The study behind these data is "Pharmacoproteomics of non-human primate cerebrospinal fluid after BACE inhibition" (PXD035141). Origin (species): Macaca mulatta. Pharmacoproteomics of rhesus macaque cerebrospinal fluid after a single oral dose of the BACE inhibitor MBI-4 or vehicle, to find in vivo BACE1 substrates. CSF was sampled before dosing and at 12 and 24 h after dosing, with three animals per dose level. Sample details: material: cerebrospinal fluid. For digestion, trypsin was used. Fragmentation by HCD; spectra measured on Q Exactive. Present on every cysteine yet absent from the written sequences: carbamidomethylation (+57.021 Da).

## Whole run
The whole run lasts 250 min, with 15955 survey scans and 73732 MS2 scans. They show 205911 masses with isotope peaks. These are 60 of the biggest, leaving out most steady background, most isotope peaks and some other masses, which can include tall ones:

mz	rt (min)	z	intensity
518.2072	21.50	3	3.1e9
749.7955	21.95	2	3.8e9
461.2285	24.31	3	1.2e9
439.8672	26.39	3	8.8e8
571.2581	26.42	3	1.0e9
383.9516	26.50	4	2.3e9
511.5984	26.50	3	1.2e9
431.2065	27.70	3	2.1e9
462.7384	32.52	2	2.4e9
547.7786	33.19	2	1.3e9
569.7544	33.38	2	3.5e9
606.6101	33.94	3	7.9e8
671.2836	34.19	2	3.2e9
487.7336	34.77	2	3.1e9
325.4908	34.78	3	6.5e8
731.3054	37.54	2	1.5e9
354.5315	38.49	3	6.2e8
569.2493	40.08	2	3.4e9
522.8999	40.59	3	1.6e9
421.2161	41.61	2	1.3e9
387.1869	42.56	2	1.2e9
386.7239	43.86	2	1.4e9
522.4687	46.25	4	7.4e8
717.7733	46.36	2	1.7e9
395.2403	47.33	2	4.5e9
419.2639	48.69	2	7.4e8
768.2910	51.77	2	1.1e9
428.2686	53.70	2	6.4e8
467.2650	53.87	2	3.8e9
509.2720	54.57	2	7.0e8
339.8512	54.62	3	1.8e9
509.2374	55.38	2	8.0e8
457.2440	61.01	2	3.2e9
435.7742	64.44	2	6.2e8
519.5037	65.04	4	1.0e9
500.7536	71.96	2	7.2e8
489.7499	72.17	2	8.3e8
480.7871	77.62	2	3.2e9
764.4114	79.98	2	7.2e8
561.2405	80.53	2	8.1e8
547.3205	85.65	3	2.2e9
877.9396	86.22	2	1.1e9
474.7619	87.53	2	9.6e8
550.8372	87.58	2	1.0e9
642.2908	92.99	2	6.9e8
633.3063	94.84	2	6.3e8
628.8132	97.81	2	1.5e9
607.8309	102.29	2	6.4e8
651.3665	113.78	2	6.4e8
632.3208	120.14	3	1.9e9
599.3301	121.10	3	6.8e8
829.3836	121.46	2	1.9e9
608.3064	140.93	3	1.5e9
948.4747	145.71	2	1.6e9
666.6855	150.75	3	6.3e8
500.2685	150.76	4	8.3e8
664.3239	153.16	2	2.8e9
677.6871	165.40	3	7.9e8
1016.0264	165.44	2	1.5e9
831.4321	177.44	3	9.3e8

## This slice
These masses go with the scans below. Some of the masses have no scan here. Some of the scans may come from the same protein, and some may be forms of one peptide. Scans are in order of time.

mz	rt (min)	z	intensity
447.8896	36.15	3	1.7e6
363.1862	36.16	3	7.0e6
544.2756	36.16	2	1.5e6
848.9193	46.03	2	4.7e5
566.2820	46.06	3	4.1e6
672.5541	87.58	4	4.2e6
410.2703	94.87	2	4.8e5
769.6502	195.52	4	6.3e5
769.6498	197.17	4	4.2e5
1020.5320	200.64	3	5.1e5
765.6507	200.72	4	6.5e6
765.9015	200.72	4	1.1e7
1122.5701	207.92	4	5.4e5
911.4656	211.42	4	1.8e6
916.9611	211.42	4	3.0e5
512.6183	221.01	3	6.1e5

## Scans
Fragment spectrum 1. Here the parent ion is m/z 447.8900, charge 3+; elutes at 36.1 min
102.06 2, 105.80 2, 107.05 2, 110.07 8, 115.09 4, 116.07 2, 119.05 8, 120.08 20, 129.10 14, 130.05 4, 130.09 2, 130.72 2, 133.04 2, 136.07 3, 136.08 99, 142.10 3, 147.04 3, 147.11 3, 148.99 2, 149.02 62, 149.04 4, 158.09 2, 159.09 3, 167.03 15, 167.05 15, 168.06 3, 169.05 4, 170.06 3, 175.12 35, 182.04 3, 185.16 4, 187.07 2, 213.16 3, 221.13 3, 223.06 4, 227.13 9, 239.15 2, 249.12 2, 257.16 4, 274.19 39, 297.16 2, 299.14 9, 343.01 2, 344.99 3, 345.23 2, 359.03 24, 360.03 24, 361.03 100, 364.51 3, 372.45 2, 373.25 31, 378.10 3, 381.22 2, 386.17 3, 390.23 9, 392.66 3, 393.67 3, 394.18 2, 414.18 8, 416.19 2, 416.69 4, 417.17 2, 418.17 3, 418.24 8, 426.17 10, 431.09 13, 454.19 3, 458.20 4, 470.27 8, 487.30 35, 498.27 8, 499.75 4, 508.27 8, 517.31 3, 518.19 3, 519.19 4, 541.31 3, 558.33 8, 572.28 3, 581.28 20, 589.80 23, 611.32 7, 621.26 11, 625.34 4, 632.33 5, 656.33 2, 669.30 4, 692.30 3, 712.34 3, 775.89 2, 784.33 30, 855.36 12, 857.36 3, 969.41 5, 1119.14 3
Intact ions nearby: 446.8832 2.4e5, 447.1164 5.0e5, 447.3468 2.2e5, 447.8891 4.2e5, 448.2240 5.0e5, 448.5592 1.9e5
What each peak is: 136.08 -> Y immonium, 158.09 -> y1-17, 175.12 -> y1, 187.07 -> AD internal, 257.16 -> y2-17, 274.19 -> y2, 299.14 -> a2, 373.25 -> y3, 392.66 -> b6^2, 458.20 -> RADD internal, 470.27 -> y4-17, 487.30 -> y4, 499.75 -> y9-17^2, 508.27 -> y9^2, 541.31 -> y5-17, 558.33 -> y5, 581.28 -> y10-17^2, 589.80 -> y10^2, 669.30 -> b5, 784.33 -> b6, 855.36 -> b7, 969.41 -> b8
Peptide matches:
1. YYRADDANVVR, probability 99%

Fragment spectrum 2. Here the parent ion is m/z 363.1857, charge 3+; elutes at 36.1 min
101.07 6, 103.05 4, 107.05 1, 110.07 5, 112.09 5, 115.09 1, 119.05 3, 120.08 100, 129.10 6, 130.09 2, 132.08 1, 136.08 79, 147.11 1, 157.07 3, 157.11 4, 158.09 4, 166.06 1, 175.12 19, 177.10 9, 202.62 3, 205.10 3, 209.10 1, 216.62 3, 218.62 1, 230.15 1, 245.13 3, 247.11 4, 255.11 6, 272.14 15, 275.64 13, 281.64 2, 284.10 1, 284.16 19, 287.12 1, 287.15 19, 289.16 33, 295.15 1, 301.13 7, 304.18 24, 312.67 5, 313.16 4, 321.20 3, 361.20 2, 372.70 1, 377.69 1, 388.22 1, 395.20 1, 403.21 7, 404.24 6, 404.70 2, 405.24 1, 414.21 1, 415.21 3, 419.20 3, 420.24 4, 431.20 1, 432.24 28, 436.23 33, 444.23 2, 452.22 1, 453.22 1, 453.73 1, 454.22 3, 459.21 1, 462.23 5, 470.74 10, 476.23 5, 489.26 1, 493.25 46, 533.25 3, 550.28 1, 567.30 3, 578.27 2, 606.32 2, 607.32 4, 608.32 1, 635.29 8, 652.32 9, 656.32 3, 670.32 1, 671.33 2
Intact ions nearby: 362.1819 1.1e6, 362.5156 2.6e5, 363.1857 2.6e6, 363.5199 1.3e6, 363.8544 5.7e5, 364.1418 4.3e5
What each peak is: 101.07 -> Q immonium, 112.09 -> R-17 immonium, 120.08 -> F immonium, 136.08 -> Y immonium, 157.11 -> y1-18, 158.09 -> y1-17, 175.12 -> y1, 177.10 -> GF-28 internal, 205.10 -> GF internal, 216.62 -> b3^2, 218.62 -> y3^2, 272.14 -> y2-17, 287.15 -> b2-17, 289.16 -> y2, 304.18 -> b2, 404.24 -> a3, 415.21 -> b3-17, 419.20 -> y3-17, 432.24 -> b3, 436.23 -> y3, 462.23 -> y7-17^2, 470.74 -> y7^2, 476.23 -> y4-17, 493.25 -> y4, 578.27 -> b4-17, 635.29 -> b5-17, 652.32 -> b5, 656.32 -> y5
Peptide matches:
1. FRQYGFNR, probability 99%

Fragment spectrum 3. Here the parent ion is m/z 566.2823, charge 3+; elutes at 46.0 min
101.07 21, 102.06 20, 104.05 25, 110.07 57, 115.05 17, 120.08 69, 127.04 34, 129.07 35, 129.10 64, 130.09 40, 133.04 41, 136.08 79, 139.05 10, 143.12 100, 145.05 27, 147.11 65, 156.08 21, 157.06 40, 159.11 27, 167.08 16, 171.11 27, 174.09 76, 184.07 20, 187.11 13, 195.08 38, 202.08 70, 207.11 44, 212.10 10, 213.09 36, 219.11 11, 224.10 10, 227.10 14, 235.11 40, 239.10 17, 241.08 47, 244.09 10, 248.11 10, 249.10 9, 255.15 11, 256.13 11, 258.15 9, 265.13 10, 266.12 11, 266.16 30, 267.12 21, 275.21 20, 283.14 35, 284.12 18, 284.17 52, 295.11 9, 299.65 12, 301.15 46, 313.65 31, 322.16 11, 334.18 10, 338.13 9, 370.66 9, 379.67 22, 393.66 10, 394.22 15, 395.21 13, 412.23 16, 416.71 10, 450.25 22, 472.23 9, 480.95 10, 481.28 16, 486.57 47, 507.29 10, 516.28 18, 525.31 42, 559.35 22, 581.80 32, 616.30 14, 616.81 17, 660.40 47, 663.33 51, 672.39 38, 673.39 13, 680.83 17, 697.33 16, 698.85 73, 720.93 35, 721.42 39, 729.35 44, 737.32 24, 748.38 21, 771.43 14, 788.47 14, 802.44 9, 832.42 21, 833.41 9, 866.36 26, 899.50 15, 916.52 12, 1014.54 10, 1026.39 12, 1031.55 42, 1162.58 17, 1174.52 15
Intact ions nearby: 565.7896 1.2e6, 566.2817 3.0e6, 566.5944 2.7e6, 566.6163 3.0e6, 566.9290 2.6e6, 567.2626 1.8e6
What each peak is: 101.07 -> Q immonium, 104.05 -> M immonium, 129.10 -> y1-18, 130.09 -> y1-17, 136.08 -> Y immonium, 147.11 -> y1, 174.09 -> a2, 184.07 -> b2-18, 202.08 -> b2, 258.15 -> SVA internal, 275.21 -> y2, 283.14 -> b3-18, 284.12 -> b3-17, 301.15 -> b3, 334.18 -> VAY internal, 450.25 -> y8-17^2, 516.28 -> y9^2, 559.35 -> y5, 581.80 -> y10^2, 660.40 -> y6, 663.33 -> y11^2, 698.85 -> y12^2, 748.38 -> y13^2, 771.43 -> y7-17, 788.47 -> y7, 899.50 -> y8-17, 916.52 -> y8, 1031.55 -> y9, 1162.58 -> y10
Peptide matches:
1. NSVAYMDQQTGNLKK, probability 99%

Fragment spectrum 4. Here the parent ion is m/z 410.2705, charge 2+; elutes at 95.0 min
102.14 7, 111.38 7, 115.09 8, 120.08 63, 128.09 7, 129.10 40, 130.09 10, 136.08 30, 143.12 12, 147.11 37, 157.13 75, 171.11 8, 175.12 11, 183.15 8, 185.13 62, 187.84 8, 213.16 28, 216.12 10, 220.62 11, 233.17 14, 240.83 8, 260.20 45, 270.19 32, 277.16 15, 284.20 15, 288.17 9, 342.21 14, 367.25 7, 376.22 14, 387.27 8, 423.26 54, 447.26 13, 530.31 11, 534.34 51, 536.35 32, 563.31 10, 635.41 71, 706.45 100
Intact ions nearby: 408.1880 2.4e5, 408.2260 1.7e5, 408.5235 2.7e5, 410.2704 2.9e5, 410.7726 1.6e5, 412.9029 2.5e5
What each peak is: 129.10 -> y1-18, 130.09 -> y1-17, 136.08 -> Y immonium, 143.12 -> AV-28 internal, 147.11 -> y1, 157.13 -> a2, 171.11 -> AV internal, 185.13 -> b2, 213.16 -> VL internal, 260.20 -> y2, 277.16 -> LY internal, 284.20 -> b3, 376.22 -> VLY internal, 423.26 -> y3, 447.26 -> AVLY internal, 536.35 -> y4, 635.41 -> y5, 706.45 -> y6
Peptide matches:
1. IAVLYLK, probability 99%

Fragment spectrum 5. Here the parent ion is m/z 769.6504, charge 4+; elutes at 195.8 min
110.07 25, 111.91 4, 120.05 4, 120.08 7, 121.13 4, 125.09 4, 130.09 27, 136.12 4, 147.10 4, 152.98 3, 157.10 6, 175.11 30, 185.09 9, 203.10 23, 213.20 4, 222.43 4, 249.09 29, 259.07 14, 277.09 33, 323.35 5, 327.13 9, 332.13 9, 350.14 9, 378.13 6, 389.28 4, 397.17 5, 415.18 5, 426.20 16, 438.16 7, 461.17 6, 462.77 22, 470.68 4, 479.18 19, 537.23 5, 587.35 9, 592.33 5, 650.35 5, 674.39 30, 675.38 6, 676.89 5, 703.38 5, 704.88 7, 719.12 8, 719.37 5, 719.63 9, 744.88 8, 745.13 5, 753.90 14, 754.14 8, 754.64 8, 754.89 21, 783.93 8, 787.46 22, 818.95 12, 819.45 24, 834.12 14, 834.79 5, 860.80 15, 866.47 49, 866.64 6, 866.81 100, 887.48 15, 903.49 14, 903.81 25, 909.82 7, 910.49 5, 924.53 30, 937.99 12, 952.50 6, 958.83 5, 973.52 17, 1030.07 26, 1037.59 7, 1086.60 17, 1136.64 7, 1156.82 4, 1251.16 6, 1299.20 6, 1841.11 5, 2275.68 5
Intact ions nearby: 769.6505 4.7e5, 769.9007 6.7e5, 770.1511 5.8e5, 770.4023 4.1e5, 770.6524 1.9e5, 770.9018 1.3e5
What each peak is: 110.07 -> H immonium, 175.11 -> a2, 185.09 -> b2-18, 203.10 -> b2, 249.09 -> TM[+15.9949] internal, 259.07 -> M[+15.9949]E-18 internal, 277.09 -> M[+15.9949]E internal, 327.13 -> PND internal, 332.13 -> b3-18, 350.14 -> b3, 378.13 -> TM[+15.9949]E internal, 415.18 -> b4-64, 426.20 -> PNDV internal, 461.17 -> b4-18, 462.77 -> y8^2, 479.18 -> b4, 587.35 -> y5, 674.39 -> y6, 719.12 -> y26^4, 719.37 -> y26^4 M+1, 719.63 -> y26^4 M+2, 787.46 -> y7, 818.95 -> y15^2, 819.45 -> y15^2 M+1, 834.12 -> y23^3, 866.47 -> y24^3, 866.81 -> y24^3 M+1, 887.48 -> y16^2, 924.53 -> y8, 937.99 -> y17^2, 973.52 -> y18^2, 1030.07 -> y19^2, 1086.60 -> y20^2, 1299.20 -> y24^2
Peptide matches:
1. TTM[+15.9949]EPNDVILATHASVDNLLHLSGLLER, probability 99%

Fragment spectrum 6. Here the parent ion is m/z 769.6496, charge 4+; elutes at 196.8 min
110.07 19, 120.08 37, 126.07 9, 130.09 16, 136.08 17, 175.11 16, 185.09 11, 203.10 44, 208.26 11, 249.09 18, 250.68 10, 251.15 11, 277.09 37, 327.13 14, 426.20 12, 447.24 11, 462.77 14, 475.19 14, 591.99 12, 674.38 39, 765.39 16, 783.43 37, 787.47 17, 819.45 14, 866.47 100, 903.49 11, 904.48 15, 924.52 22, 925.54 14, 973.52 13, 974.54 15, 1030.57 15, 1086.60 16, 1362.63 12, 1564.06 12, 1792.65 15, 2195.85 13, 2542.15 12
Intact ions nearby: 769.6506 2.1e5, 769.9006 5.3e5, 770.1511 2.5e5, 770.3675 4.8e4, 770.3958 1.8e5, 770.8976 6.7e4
The same precursor as scan 5. Recurring here: that scan's b2, y6, y7, y8, y8^2, y18^2, y20^2 and y24^3.
What each peak is: 110.07 -> H immonium, 175.11 -> a2, 185.09 -> b2-18, 203.10 -> b2, 249.09 -> TM[+15.9949] internal, 277.09 -> M[+15.9949]E internal, 327.13 -> PND internal, 426.20 -> PNDV internal, 462.77 -> y8^2, 475.19 -> TM[+15.9949]EP internal, 591.99 -> y16^3, 674.38 -> y6, 765.39 -> prec-17^4, 783.43 -> y14^2, 787.47 -> y7, 866.47 -> y24^3, 924.52 -> y8, 973.52 -> y18^2, 1086.60 -> y20^2
Peptide matches:
1. TTM[+15.9949]EPNDVILATHASVDNLLHLSGLLER, probability 90%

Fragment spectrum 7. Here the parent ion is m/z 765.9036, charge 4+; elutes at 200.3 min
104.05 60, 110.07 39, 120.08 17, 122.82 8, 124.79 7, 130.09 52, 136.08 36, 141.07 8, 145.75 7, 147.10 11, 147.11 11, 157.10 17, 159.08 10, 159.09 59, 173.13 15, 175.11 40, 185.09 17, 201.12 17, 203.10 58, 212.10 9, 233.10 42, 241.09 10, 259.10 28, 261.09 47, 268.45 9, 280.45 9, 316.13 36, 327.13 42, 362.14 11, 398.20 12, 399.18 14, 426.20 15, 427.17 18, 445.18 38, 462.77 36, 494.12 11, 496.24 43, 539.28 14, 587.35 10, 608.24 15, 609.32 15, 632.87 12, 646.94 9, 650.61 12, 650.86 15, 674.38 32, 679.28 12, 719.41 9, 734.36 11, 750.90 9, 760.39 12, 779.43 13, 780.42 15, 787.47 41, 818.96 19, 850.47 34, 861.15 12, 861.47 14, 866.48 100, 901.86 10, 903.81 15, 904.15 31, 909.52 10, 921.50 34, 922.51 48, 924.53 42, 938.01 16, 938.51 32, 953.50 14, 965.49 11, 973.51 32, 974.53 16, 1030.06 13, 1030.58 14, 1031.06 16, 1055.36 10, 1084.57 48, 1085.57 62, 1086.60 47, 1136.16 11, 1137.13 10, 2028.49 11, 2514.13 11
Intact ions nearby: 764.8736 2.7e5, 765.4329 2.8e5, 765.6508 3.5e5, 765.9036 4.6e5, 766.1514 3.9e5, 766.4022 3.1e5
What each peak is: 104.05 -> M immonium, 110.07 -> H immonium, 175.11 -> a2, 185.09 -> b2-18, 203.10 -> b2, 316.13 -> b3-18, 327.13 -> PND internal, 362.14 -> TME internal, 426.20 -> PNDV internal, 445.18 -> b4-18, 462.77 -> y8^2, 539.28 -> PNDVI internal, 587.35 -> y5, 632.87 -> y11^2, 674.38 -> y6, 787.47 -> y7, 818.96 -> y15^2, 866.48 -> y24^3, 924.53 -> y8, 938.01 -> y17^2, 938.51 -> y17^2 M+1, 973.51 -> y18^2, 1030.06 -> y19^2, 1086.60 -> y20^2, 1136.16 -> y21^2
Peptide matches:
1. TTMEPNDVILATHASVDNLLHLSGLLER isolated at M+1, probability 90%

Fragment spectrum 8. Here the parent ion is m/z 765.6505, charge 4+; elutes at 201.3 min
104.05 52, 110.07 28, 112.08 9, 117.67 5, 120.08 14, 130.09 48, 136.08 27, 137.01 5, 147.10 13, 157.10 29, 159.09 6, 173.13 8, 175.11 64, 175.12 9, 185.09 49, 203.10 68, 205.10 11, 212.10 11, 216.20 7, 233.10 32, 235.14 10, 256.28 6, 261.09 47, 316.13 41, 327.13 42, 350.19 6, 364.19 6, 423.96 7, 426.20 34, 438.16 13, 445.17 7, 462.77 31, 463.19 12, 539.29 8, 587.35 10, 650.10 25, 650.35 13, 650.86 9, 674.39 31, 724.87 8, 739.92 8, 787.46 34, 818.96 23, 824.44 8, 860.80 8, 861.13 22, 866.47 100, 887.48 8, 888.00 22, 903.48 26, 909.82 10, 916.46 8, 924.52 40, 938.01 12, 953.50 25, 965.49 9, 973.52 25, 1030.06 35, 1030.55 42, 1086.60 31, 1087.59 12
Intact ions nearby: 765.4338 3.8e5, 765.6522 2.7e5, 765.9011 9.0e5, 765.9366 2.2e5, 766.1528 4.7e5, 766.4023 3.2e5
Relative to scan 6, this peptide measures about 16.00 Da lighter. Shared peaks include that scan's b2, y6, y7, y8, y8^2, y18^2, y20^2 and y24^3.
What each peak is: 104.05 -> M immonium, 110.07 -> H immonium, 175.11 -> a2, 175.12 -> y1, 185.09 -> b2-18, 203.10 -> b2, 205.10 -> TM-28 internal, 212.10 -> PN internal, 233.10 -> TM internal, 261.09 -> ME internal, 316.13 -> b3-18, 327.13 -> PND internal, 426.20 -> PNDV internal, 445.17 -> b4-18, 462.77 -> y8^2, 463.19 -> b4, 539.29 -> PNDVI internal, 587.35 -> y5, 674.39 -> y6, 739.92 -> y13^2, 787.46 -> y7, 818.96 -> y15^2, 866.47 -> y24^3, 887.48 -> y16^2, 924.52 -> y8, 938.01 -> y17^2, 973.52 -> y18^2, 1030.06 -> y19^2, 1086.60 -> y20^2
Peptide matches:
1. TTMEPNDVILATHASVDNLLHLSGLLER, probability 99%

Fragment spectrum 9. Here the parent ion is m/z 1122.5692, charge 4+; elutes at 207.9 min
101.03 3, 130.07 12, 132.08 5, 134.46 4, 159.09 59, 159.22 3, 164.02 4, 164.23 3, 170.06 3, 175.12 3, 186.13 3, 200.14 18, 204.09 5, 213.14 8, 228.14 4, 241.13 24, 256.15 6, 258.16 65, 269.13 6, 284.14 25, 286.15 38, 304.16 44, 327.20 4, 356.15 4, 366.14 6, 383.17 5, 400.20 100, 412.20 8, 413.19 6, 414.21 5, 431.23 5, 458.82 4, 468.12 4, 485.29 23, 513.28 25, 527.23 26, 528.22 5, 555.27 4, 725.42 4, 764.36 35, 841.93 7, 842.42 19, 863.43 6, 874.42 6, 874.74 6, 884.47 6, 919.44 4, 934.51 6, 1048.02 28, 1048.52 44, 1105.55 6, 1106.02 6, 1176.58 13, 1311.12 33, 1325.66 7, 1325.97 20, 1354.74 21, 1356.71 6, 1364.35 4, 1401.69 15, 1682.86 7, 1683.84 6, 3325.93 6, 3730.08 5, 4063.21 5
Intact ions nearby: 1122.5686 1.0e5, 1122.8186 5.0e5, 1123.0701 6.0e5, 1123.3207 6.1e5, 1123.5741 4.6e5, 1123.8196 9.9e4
What each peak is: 159.09 -> W immonium, 175.12 -> y1, 200.14 -> NL-28 internal, 228.14 -> NL internal, 256.15 -> PW-28 internal, 258.16 -> a2, 284.14 -> PW internal, 286.15 -> b2, 304.16 -> y2, 327.20 -> VNL internal, 383.17 -> b3-17, 400.20 -> b3, 412.20 -> PWQ internal, 431.23 -> PAYV internal, 485.29 -> a4, 513.28 -> b4, 527.23 -> PWQD internal, 764.36 -> y6, 841.93 -> y15^2, 863.43 -> y7, 874.42 -> y22^3, 884.47 -> b15^2, 1048.02 -> y18^2, 1048.52 -> y18^2 M+1, 1105.55 -> y10, 1176.58 -> y11, 1311.12 -> y22^2, 1325.66 -> y34^3, 1401.69 -> y24-17^2, 1682.86 -> y15
Peptide matches:
1. WVNLPEESLLRPAYVVPWQDPWEPFYVAGGKVPTFDER, probability 90%

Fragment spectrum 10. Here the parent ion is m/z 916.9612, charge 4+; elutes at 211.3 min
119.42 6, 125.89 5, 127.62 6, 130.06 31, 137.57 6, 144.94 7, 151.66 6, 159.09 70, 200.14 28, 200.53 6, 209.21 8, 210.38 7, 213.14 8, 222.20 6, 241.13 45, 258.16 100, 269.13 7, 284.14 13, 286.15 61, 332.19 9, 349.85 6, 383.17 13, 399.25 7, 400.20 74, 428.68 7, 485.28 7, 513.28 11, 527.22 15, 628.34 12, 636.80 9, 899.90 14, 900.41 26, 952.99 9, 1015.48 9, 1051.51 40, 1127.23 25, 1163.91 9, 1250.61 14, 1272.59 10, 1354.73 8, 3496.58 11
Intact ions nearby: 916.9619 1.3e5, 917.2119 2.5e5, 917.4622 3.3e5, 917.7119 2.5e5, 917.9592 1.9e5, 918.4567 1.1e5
What each peak is: 159.09 -> W immonium, 258.16 -> a2, 284.14 -> PW internal, 286.15 -> b2, 332.19 -> y4, 383.17 -> b3-17, 400.20 -> b3, 513.28 -> b4, 527.22 -> PWQD internal, 636.80 -> y11^2, 899.90 -> y15^2, 900.41 -> y15^2 M+1, 1051.51 -> y27^3, 1127.23 -> y29^3, 1272.59 -> y11
Peptide matches:
1. WVNLPEESLLRPAYVVPWQDPWEPFYVAGGK with a sodium ion in place of a proton (+21.982 Da) (unlocalised), probability 40%
2. none of these, probability 60%

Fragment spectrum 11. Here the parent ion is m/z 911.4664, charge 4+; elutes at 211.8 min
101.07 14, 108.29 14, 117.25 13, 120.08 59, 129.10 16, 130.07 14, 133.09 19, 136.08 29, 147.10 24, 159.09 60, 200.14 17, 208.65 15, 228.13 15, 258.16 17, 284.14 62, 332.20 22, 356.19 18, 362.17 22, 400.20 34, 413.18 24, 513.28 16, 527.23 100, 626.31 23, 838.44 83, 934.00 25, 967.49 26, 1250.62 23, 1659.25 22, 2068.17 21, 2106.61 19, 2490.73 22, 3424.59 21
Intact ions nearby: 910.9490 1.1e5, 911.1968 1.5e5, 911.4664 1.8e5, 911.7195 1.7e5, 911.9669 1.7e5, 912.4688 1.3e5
Relative to scan 9, the neutral mass is about 844.41 Da lighter. The peaks in common include scan 9's b3 and b4. Shifted by that mass: scan 9's y15 to 838.44 (y8 here).
What each peak is: 101.07 -> Q immonium, 120.08 -> F immonium, 129.10 -> y1-18, 136.08 -> Y immonium, 159.09 -> W immonium, 200.14 -> NL-28 internal, 228.13 -> NL internal, 258.16 -> a2, 284.14 -> PW internal, 332.20 -> y4, 400.20 -> b3, 413.18 -> PWE internal, 513.28 -> b4, 527.23 -> PWQD internal, 838.44 -> y8, 934.00 -> b16^2, 967.49 -> y9, 1250.62 -> y11
Peptide matches:
1. WVNLPEESLLRPAYVVPWQDPWEPFYVAGGK, probability 60%
2. none of these, probability 40%

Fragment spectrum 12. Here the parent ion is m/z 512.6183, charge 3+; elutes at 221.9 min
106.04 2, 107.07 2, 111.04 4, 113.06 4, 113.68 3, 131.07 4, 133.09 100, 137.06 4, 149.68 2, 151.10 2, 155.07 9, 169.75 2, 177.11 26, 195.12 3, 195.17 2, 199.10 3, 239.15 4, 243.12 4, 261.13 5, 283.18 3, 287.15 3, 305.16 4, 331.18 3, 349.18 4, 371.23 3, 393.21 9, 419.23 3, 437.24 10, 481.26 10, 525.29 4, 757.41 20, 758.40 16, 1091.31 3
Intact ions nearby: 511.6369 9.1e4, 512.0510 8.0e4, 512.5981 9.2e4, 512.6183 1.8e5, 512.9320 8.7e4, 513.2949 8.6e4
What each peak is: none made
Peptide matches: no confident match

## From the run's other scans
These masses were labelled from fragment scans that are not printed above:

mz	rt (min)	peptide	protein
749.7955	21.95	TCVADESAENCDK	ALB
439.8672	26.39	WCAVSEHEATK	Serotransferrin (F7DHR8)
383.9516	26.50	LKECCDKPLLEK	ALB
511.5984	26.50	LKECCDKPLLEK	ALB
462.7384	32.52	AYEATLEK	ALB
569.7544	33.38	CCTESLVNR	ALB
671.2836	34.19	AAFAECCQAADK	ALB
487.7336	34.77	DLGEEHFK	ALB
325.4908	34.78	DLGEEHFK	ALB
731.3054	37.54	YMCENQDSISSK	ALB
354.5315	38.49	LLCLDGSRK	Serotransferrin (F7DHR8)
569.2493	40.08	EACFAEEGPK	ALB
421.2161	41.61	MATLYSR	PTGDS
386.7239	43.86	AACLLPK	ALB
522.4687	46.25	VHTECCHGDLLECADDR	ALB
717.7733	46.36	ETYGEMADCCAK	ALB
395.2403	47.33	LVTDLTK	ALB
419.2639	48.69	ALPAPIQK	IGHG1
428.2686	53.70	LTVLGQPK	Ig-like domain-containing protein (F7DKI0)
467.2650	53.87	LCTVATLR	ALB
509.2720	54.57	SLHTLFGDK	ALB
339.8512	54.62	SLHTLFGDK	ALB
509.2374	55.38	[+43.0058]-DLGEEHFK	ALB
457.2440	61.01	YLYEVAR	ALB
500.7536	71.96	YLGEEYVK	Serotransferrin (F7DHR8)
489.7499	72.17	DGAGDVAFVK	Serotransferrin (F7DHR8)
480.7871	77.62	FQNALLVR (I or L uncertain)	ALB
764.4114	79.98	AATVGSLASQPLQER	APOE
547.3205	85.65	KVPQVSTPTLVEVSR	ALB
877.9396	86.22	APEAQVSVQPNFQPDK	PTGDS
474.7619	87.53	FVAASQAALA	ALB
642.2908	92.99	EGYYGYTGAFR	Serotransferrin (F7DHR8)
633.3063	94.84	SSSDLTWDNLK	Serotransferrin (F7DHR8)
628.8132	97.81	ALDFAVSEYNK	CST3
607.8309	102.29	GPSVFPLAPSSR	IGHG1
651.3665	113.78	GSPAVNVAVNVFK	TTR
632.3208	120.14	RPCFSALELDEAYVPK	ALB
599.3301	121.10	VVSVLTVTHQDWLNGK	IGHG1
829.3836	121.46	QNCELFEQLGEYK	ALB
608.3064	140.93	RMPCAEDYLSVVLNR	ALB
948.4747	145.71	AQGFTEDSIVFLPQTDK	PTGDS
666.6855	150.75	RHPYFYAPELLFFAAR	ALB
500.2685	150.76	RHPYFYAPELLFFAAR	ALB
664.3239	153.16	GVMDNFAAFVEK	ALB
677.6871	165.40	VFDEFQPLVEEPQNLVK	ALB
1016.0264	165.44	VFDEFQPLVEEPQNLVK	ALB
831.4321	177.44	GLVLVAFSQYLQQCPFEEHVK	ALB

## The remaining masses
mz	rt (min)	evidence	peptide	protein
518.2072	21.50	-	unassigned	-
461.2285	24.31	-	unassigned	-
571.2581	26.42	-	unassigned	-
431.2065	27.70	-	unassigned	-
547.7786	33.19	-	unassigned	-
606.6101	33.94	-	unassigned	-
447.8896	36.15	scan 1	YYRADDANVVR	COL1A1
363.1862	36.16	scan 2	FRQYGFNR	B4GAT1
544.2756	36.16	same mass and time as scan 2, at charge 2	FRQYGFNR	B4GAT1
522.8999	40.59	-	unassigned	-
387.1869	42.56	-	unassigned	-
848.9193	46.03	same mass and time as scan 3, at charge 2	NSVAYMDQQTGNLKK	COL1A1
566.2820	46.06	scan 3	NSVAYMDQQTGNLKK	COL1A1
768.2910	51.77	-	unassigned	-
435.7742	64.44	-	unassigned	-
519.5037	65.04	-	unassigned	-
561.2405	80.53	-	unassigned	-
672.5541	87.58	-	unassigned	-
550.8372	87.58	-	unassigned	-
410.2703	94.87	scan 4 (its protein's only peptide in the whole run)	IAVLYLK	ADAM28 (rests on one peptide)
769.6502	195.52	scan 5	TTM[+15.9949]EPNDVILATHASVDNLLHLSGLLER	B4GAT1
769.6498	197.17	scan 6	TTM[+15.9949]EPNDVILATHASVDNLLHLSGLLER	B4GAT1
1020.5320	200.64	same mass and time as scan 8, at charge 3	TTMEPNDVILATHASVDNLLHLSGLLER	B4GAT1
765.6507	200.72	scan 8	TTMEPNDVILATHASVDNLLHLSGLLER	B4GAT1
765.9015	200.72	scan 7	TTMEPNDVILATHASVDNLLHLSGLLER isolated at M+1	B4GAT1
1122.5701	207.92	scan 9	WVNLPEESLLRPAYVVPWQDPWEPFYVAGGKVPTFDER	B4GAT1
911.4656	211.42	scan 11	WVNLPEESLLRPAYVVPWQDPWEPFYVAGGK (uncertain)	B4GAT1, if the peptide is right
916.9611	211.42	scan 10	WVNLPEESLLRPAYVVPWQDPWEPFYVAGGK + a sodium ion in place of a proton (+21.982 Da) (site open) (only a guess)	B4GAT1, if the peptide is right
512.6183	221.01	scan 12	unassigned	-

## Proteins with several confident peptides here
- Scans 1 and 3: 2 peptides of Collagen alpha-1(I) chain preproprotein (COL1A1, F7BJV7). These scans cover residues 1215-1225 and 1372-1386 of its 1464 residues.
- Scans 2, 5, 6, 7, 8 and 9: 3 peptides of Beta-1,4-glucuronyltransferase 1 (B4GAT1, G7NC61). These scans cover residues 88-115 and 304-349 of its 415 residues. Scans 10 and 11 may belong here too.